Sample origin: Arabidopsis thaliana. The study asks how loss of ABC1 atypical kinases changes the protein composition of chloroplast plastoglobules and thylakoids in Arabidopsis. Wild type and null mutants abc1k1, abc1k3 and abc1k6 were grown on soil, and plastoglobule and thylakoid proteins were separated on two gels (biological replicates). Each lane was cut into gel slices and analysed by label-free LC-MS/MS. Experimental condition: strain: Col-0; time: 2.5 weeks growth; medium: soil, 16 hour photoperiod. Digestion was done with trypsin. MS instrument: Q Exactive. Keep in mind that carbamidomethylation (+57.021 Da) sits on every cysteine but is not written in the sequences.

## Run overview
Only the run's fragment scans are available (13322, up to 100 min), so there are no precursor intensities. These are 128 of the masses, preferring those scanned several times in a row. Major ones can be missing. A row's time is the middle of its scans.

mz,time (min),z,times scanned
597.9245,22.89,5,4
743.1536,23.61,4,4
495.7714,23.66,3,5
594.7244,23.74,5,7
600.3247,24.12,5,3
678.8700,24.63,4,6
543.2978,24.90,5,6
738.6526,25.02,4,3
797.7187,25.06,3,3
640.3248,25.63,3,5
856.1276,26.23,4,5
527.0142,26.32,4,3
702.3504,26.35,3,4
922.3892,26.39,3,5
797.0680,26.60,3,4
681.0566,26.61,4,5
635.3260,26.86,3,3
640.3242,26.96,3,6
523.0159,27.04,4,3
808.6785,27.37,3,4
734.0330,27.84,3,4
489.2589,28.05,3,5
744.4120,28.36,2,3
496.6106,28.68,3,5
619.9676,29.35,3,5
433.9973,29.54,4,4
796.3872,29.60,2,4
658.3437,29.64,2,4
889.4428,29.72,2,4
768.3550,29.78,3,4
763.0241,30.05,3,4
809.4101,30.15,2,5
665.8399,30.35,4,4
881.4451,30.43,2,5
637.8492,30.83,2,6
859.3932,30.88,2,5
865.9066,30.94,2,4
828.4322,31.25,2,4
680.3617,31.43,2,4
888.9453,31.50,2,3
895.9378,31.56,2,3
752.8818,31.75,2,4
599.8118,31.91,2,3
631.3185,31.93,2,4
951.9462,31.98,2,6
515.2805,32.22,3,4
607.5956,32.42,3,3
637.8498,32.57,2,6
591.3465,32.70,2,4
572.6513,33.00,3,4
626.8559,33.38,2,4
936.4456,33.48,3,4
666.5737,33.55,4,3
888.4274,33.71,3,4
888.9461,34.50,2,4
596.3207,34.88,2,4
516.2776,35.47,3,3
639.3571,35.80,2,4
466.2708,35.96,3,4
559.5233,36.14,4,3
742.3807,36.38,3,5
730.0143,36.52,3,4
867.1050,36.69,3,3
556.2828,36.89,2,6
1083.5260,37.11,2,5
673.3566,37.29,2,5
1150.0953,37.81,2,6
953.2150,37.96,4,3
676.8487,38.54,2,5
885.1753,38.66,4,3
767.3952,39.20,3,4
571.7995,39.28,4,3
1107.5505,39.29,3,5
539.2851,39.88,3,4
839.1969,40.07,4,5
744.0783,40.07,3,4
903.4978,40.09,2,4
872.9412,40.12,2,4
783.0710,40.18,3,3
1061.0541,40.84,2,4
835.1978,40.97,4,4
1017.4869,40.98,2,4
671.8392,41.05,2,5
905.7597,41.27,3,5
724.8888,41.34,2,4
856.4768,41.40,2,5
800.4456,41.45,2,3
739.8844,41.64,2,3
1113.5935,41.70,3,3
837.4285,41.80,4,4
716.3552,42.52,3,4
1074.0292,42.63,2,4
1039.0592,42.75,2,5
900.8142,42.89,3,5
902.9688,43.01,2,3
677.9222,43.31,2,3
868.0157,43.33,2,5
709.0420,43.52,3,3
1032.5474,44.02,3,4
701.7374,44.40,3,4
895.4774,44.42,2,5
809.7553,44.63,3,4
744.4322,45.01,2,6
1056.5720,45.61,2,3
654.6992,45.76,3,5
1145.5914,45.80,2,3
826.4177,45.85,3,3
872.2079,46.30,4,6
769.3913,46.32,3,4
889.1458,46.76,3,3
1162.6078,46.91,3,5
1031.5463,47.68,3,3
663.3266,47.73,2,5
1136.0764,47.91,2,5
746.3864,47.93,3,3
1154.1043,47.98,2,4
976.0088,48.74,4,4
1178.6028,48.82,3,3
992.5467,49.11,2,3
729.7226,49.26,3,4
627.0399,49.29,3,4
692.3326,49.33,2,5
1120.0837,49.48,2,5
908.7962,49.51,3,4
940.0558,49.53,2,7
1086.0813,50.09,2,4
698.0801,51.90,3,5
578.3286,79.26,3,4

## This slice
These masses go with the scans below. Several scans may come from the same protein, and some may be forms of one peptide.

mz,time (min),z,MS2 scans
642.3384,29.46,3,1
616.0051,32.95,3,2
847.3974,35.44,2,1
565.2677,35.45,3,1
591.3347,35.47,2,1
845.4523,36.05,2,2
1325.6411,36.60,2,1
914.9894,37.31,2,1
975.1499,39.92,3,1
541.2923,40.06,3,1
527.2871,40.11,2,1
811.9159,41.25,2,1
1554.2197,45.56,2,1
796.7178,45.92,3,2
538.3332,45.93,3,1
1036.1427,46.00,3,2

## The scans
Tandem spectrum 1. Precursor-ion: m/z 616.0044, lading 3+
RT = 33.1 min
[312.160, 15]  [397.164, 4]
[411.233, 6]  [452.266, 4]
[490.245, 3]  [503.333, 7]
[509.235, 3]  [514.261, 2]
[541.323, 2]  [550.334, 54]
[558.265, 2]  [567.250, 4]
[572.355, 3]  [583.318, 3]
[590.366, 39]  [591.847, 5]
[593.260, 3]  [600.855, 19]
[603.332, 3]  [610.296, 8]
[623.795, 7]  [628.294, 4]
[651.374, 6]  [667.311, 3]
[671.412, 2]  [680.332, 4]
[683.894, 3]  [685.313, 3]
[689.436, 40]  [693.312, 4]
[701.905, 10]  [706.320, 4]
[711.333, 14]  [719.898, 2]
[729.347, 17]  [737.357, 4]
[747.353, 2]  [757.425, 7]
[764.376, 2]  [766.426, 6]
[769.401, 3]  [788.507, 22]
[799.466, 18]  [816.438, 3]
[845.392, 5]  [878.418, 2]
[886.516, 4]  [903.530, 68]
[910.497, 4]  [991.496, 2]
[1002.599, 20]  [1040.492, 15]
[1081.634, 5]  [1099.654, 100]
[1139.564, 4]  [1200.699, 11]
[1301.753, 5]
Matched peaks: 312.160 PVD internal | 452.266 y(8)++ | 503.333 y(4) | 541.323 y(10)-H2O++ | 550.334 y(10)++ | 572.355 y(5)-H2O | 590.366 y(5) | 591.847 y(11)-H2O++ | 600.855 y(11)++ | 628.294 b(6)-H2O | 651.374 y(12)++ | 689.436 y(6) | 701.905 y(13)++ | 729.347 b(7)-H2O | 747.353 b(7) | 757.425 y(14)-H2O++ | 766.426 y(14)++ | 788.507 y(7) | 886.516 y(8)-NH3 | 903.530 y(8) | 1002.599 y(9) | 1040.492 b(10)-H2O | 1081.634 y(10)-H2O | 1099.654 y(10) | 1139.564 b(11)-H2O | 1200.699 y(11) | 1301.753 y(12)
ID: QSVETTTPVDVVSSLKR (0.99)
Protein: Zeaxanthin epoxidase, chloroplastic (ZEP, Q9FGC7)

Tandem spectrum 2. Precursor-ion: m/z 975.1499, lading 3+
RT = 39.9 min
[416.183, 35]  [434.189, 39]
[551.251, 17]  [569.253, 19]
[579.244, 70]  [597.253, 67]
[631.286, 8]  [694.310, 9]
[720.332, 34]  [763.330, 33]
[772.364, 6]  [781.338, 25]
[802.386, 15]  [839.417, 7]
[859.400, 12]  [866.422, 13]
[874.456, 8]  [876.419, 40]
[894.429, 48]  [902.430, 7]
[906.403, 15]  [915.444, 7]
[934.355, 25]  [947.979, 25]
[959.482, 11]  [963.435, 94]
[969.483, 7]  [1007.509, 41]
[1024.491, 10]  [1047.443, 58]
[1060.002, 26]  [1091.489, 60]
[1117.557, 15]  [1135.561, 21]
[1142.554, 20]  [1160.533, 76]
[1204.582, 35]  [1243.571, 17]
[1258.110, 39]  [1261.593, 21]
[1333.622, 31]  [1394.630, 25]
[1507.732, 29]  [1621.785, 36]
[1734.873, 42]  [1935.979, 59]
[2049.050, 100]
Matched peaks: -
ID: no peptide assigned

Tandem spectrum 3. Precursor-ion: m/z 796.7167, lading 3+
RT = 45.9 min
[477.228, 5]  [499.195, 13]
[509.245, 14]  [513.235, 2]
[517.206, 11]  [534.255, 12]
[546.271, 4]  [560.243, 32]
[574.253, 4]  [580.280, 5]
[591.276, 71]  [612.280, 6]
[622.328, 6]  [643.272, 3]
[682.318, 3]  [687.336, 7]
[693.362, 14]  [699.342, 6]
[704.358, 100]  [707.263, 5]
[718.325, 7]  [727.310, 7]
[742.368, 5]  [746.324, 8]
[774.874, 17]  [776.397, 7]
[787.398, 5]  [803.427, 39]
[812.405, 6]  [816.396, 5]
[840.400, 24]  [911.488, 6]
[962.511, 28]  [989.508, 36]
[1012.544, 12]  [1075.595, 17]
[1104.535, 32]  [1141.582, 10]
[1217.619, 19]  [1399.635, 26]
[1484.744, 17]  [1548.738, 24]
Matched peaks: 477.228 y(4) | 509.245 b(4) | 534.255 y(5) | 560.243 PSM[+15.9949]LD internal | 574.253 y(6)-NH3 | 591.276 y(6) | 622.328 b(5) | 687.336 y(7)-NH3 | 693.362 b(6) | 704.358 y(7) | 746.324 PSM[+15.9949]LDW internal | 774.874 y(14)++ | 776.397 b(7)-CH4SO | 803.427 y(8) | 812.405 a(7) | 840.400 b(7) | 989.508 y(9) | 1104.535 y(10) | 1217.619 y(11) | 1399.635 b(12) | 1484.744 y(14)-CH4SO | 1548.738 y(14)
ID: FFVDIAM[+15.9949]PSM[+15.9949]LDWVLGGNSEK (0.99)
Protein: Zeaxanthin epoxidase, chloroplastic (ZEP, Q9FGC7)
Probable co-eluting peptide: FASFETIVEM[+15.9949]IYK (2+, m/z 797.40): 699.342 y(5) | 911.488 y(7) | 1012.544 y(8) | 1141.582 y(9)

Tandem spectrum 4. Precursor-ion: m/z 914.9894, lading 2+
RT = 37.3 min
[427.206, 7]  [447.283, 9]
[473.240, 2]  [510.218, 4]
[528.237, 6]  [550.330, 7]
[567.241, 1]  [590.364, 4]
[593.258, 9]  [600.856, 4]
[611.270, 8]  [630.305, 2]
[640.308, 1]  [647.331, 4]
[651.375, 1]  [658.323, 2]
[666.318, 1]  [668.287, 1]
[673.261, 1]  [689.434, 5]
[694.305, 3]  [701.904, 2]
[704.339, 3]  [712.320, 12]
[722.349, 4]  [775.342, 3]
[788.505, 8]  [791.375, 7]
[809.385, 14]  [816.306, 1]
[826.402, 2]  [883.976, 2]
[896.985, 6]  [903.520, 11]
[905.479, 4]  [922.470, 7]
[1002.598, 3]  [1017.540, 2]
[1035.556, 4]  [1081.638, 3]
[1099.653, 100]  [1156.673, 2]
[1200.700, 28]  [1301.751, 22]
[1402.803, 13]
Relative to scan 1, this peptide measures about 17.03 Da lighter. Shared peaks include that scan's y(9), y(10), y(10)++, y(11), y(11)++, y(12), y(12)++ and y(13)++.
Matched peaks: 510.218 b(5)-H2O | 528.237 b(5) | 550.330 y(10)++ | 590.364 y(5) | 600.856 y(11)++ | 611.270 b(6)-H2O | 651.375 y(12)++ | 689.434 y(6) | 701.904 y(13)++ | 712.320 b(7)-H2O | 788.505 y(7) | 1002.598 y(9) | 1081.638 y(10)-H2O | 1099.653 y(10) | 1200.700 y(11) | 1301.751 y(12) | 1402.803 y(13)
ID: [-17.0265]-QSVETTTPVDVVSSLKR (0.99)
Protein: Zeaxanthin epoxidase, chloroplastic (ZEP, Q9FGC7)

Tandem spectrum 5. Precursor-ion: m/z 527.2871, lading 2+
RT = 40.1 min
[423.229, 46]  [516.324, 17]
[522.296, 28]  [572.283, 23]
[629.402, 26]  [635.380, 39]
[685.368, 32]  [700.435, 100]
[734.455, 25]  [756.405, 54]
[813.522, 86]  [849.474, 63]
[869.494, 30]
Matched peaks: 423.229 y(3) | 522.296 y(4) | 635.380 y(5) | 734.455 y(6) | 849.474 y(7)
ID: GFDVLVFEK (0.99)
Protein: Zeaxanthin epoxidase, chloroplastic (ZEP, Q9FGC7)

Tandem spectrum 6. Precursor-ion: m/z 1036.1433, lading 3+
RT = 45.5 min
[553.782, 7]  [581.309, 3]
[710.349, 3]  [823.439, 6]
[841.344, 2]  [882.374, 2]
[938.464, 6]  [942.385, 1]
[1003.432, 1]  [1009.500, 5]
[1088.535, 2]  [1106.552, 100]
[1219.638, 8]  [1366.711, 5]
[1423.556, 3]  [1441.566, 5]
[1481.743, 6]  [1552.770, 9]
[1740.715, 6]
Matched peaks: 553.782 y(10)++ | 581.309 y(5) | 710.349 y(6) | 823.439 y(7) | 841.344 b(8)-H2O | 938.464 y(8) | 942.385 b(9)-H2O | 1009.500 y(9) | 1088.535 y(10)-H2O | 1106.552 y(10) | 1219.638 y(11) | 1366.711 y(12) | 1423.556 b(13)-H2O | 1441.566 b(13) | 1481.743 y(13) | 1552.770 y(14) | 1740.715 b(16)
ID: SEATYSGYTCYTGIADFIPADIESVGYR (0.90)
Protein: Zeaxanthin epoxidase, chloroplastic (ZEP, Q9FGC7)

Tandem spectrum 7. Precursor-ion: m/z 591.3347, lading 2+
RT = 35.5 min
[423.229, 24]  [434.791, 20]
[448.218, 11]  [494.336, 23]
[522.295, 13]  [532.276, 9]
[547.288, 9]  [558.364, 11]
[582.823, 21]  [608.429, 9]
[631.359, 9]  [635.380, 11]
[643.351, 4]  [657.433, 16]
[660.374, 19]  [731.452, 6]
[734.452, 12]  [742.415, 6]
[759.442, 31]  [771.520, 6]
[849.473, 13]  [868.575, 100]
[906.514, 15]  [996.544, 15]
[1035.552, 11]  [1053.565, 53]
Compared with scan 5, this peptide measures about 128.10 Da heavier. The peaks in common include scan 5's y(3), y(4), y(5), y(6) and y(7).
Matched peaks: 423.229 y(3) | 448.218 b(4) | 522.295 y(4) | 547.288 b(5) | 582.823 parent-NH3++ | 635.380 y(5) | 643.351 b(6)-NH3 | 660.374 b(6) | 731.452 a(7) | 734.452 y(6) | 742.415 b(7)-NH3 | 759.442 b(7) | 849.473 y(7) | 906.514 b(8) | 996.544 y(8) | 1035.552 b(9) | 1053.565 y(9)
ID: KGFDVLVFEK (0.99)
Protein: Zeaxanthin epoxidase, chloroplastic (ZEP, Q9FGC7)

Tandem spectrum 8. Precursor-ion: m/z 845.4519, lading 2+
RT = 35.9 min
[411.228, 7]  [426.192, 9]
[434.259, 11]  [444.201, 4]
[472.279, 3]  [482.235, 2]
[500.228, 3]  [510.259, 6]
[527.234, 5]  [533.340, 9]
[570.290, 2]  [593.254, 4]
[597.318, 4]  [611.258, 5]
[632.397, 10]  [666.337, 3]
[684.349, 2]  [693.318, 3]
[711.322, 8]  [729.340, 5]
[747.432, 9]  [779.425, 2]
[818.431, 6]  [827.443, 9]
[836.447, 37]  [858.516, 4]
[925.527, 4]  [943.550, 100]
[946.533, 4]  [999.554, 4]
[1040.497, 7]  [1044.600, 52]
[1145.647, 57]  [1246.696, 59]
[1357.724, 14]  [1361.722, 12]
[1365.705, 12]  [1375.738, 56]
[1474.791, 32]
Relative to scan 1, this peptide measures about 156.10 Da lighter. Shifted by that mass: that scan's y(5) to 434.259 (y(4) here), y(6) to 533.340 (y(5) here), y(7) to 632.397 (y(6) here), y(8) to 747.432 (y(7) here), y(10) to 943.550 (y(9) here).
Matched peaks: 411.228 PVDV internal | 426.192 b(4)-H2O | 434.259 y(4) | 444.201 b(4) | 472.279 y(9)++ | 533.340 y(5) | 632.397 y(6) | 729.340 b(7)-H2O | 747.432 y(7) | 836.447 parent-H2O++ | 925.527 y(9)-H2O | 943.550 y(9) | 1040.497 b(10)-H2O | 1044.600 y(10) | 1145.647 y(11) | 1246.696 y(12) | 1357.724 y(13)-H2O | 1375.738 y(13) | 1474.791 y(14)
ID: QSVETTTPVDVVSSLK (0.99)
Protein: Zeaxanthin epoxidase, chloroplastic (ZEP, Q9FGC7)

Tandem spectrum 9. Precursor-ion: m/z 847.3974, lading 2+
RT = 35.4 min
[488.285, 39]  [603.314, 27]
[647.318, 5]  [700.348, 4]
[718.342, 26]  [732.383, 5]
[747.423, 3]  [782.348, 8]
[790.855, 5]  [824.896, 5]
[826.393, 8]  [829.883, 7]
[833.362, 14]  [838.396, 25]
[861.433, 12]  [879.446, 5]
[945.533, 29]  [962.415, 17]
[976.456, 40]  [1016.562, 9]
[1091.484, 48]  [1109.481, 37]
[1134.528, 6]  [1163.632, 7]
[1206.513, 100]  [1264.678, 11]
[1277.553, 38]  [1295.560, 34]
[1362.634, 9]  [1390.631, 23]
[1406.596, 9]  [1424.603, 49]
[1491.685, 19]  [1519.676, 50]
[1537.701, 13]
Matched peaks: 488.285 y(4) | 603.314 y(5) | 718.342 y(6) | 732.383 b(5) | 782.348 y(12)-NH3++ | 790.855 y(12)++ | 833.362 y(7) | 838.396 parent-H2O++ | 861.433 b(6) | 962.415 y(8) | 976.456 b(7) | 1091.484 b(8) | 1109.481 y(9) | 1206.513 b(9) | 1277.553 b(10) | 1295.560 y(10) | 1362.634 a(11) | 1390.631 b(11) | 1406.596 y(11)-H2O | 1424.603 y(11) | 1491.685 a(12) | 1519.676 b(12)
ID: LREWFEDDDALER (0.99)
Protein: Zeaxanthin epoxidase, chloroplastic (ZEP, Q9FGC7)
Probable co-eluting peptide: VETGM[+15.9949]IKPGM[+15.9949]VVTFAPTGLTTEVK (3+, m/z 846.78): 747.423 y(7) | 945.533 y(9) | 1016.562 y(10) | 1163.632 y(11) | 1264.678 y(12)

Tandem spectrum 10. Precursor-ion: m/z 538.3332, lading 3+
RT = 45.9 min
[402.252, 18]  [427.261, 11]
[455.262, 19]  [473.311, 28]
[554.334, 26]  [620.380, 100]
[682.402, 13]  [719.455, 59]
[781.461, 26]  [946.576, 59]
Matched peaks: 473.311 y(5) | 554.334 b(7) | 620.380 y(6) | 719.455 y(7) | 781.461 b(10) | 946.576 y(10)
ID: VLVAGGGIGGLVFALAAK (0.90)
Protein: Zeaxanthin epoxidase, chloroplastic (ZEP, Q9FGC7)

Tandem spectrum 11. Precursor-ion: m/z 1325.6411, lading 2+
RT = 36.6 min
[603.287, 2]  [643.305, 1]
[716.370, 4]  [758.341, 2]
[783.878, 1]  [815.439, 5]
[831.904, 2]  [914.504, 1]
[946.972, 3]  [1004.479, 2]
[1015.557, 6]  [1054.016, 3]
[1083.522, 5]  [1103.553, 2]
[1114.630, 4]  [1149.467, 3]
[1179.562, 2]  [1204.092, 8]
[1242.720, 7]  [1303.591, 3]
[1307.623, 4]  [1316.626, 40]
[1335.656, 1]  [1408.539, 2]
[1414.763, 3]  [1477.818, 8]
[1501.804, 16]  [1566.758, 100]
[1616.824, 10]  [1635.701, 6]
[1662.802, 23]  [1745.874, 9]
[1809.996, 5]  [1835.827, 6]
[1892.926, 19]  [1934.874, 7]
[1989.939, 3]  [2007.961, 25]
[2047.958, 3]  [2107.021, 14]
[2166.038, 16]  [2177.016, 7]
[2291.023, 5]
Matched peaks: 603.287 y(5) | 643.305 b(6) | 716.370 y(6) | 758.341 b(7) | 815.439 y(7) | 914.504 y(8) | 946.972 y(17)++ | 1004.479 y(18)++ | 1015.557 y(9) | 1054.016 y(19)++ | 1103.553 y(20)++ | 1114.630 y(10) | 1149.467 b(10) | 1204.092 y(22)++ | 1242.720 y(11) | 1316.626 parent-H2O++ | 1408.539 b(13) | 1414.763 y(13) | 1501.804 y(14) | 1616.824 y(15) | 1635.701 b(15) | 1745.874 y(16) | 1835.827 b(17) | 1892.926 y(17) | 1934.874 b(18) | 1989.939 y(18)-H2O | 2007.961 y(18) | 2047.958 b(19) | 2107.021 y(19) | 2177.016 b(20) | 2291.023 b(21)
ID: NESNVVDFEDSGDKVTVVLENGQR (0.99)
Protein: Zeaxanthin epoxidase, chloroplastic (ZEP, Q9FGC7)

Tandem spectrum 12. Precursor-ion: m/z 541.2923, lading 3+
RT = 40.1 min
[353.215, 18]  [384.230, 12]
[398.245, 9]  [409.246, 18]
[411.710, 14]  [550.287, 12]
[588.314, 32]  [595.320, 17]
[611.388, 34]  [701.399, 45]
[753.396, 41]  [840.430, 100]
Matched peaks: 398.245 b(4) | 409.246 y(3) | 411.710 y(7)-H2O++ | 753.396 y(6) | 840.430 y(7)
ID: INGLVDGISGTWYVK (0.90)
Protein: Zeaxanthin epoxidase, chloroplastic (ZEP, Q9FGC7)

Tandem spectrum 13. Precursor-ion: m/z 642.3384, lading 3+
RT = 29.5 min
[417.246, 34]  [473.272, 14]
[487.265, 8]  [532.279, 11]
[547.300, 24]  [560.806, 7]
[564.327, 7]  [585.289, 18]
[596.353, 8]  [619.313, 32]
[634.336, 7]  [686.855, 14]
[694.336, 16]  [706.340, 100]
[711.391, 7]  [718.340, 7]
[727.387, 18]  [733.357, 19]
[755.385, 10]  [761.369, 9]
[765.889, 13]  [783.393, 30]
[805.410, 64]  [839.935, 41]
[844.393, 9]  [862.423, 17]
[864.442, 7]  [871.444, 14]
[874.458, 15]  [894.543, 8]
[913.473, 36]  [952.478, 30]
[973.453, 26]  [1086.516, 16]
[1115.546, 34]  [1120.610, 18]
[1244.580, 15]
Matched peaks: 417.246 b(4) | 487.265 b(8)++ | 532.279 y(6) | 560.806 b(9)++ | 619.313 y(7) | 706.340 y(8) | 783.393 y(15)++ | 805.410 y(9) | 839.935 y(16)++ | 913.473 y(17)++ | 952.478 y(10) | 1115.546 y(11) | 1120.610 b(9)
ID: VFLGHKQYFVSSDVGGGK (0.99)
Protein: Zeaxanthin epoxidase, chloroplastic (ZEP, Q9FGC7)

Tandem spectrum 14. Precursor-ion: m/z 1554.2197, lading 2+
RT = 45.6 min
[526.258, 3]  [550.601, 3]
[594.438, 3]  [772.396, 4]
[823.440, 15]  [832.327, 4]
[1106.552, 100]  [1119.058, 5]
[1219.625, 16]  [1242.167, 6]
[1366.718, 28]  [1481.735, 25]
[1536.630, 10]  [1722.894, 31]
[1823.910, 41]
Matched peaks: 823.440 y(7) | 1106.552 y(10) | 1219.625 y(11) | 1366.718 y(12) | 1481.735 y(13) | 1536.630 b(14)-H2O | 1722.894 y(16) | 1823.910 y(17)
ID: SEATYSGYTCYTGIADFIPADIESVGYR picked at isotope +1 (0.90)
Protein: Zeaxanthin epoxidase, chloroplastic (ZEP, Q9FGC7)

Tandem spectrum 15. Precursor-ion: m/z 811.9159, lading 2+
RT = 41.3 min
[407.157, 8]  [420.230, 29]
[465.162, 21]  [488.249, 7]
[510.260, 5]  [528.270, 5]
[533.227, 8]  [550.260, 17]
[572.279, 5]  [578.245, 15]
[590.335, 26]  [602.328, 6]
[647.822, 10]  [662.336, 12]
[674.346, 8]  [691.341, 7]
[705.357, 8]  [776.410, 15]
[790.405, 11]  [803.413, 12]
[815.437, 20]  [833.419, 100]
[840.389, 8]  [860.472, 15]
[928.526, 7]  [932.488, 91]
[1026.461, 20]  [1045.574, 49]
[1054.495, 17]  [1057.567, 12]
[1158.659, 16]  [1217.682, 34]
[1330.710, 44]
Matched peaks: 420.230 y(3) | 465.162 b(4) | 578.245 b(5) | 590.335 y(5) | 691.341 b(6) | 705.357 y(6) | 776.410 y(7) | 790.405 b(7) | 833.419 y(8) | 932.488 y(9) | 1045.574 y(10) | 1158.659 y(11) | 1330.710 y(13)
ID: YEGDLLVGADGIWSK (0.90)
Protein: Zeaxanthin epoxidase, chloroplastic (ZEP, Q9FGC7)

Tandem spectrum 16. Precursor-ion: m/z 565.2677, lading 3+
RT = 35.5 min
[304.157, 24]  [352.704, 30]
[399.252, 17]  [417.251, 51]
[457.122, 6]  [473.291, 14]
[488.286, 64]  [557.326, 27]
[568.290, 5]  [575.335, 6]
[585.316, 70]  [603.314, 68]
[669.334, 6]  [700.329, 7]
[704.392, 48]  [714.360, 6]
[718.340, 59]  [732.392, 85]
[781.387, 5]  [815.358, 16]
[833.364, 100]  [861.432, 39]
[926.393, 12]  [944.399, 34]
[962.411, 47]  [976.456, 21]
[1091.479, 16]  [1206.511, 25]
Same neutral mass as scan 9, in a different charge state and at about the same time. The peaks in common include that scan's b(7), b(8), b(9), y(4), y(5), y(6), y(7) and y(8).
Matched peaks: 417.251 y(3) | 488.286 y(4) | 557.326 a(4) | 568.290 b(4)-NH3 | 585.316 b(4) | 603.314 y(5) | 700.329 y(6)-H2O | 704.392 a(5) | 718.340 y(6) | 732.392 b(5) | 815.358 y(7)-H2O | 833.364 y(7) | 861.432 b(6) | 944.399 y(8)-H2O | 962.411 y(8) | 976.456 b(7) | 1091.479 b(8) | 1206.511 b(9)
ID: LREWFEDDDALER (0.99)
Protein: Zeaxanthin epoxidase, chloroplastic (ZEP, Q9FGC7)

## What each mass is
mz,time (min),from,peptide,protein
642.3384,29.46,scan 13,VFLGHKQYFVSSDVGGGK,ZEP
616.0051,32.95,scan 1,QSVETTTPVDVVSSLKR,ZEP
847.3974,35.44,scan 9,LREWFEDDDALER,ZEP
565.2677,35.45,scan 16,LREWFEDDDALER,ZEP
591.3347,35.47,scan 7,KGFDVLVFEK,ZEP
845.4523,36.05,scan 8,QSVETTTPVDVVSSLK,ZEP
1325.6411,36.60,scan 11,NESNVVDFEDSGDKVTVVLENGQR,ZEP
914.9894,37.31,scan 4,[-17.0265]-QSVETTTPVDVVSSLKR,ZEP
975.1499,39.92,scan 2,unknown,-
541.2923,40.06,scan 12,INGLVDGISGTWYVK,ZEP
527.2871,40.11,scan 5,GFDVLVFEK,ZEP
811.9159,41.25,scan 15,YEGDLLVGADGIWSK,ZEP
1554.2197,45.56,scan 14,SEATYSGYTCYTGIADFIPADIESVGYR picked at isotope +1,ZEP
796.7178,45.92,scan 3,FFVDIAM[+15.9949]PSM[+15.9949]LDWVLGGNSEK,ZEP
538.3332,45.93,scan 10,VLVAGGGIGGLVFALAAK,ZEP
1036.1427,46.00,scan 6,SEATYSGYTCYTGIADFIPADIESVGYR,ZEP

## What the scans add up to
- Scans 1, 3, 4, 5, 6, 7, 8, 9, 10, 11, 12, 13, 14, 15 and 16: 12 peptides of Zeaxanthin epoxidase, chloroplastic (ZEP, Q9FGC7). These scans cover residues 83-100, 102-111, 158-172, 210-248, 257-302, 406-422, 477-497 and 515-527 of its 667 residues.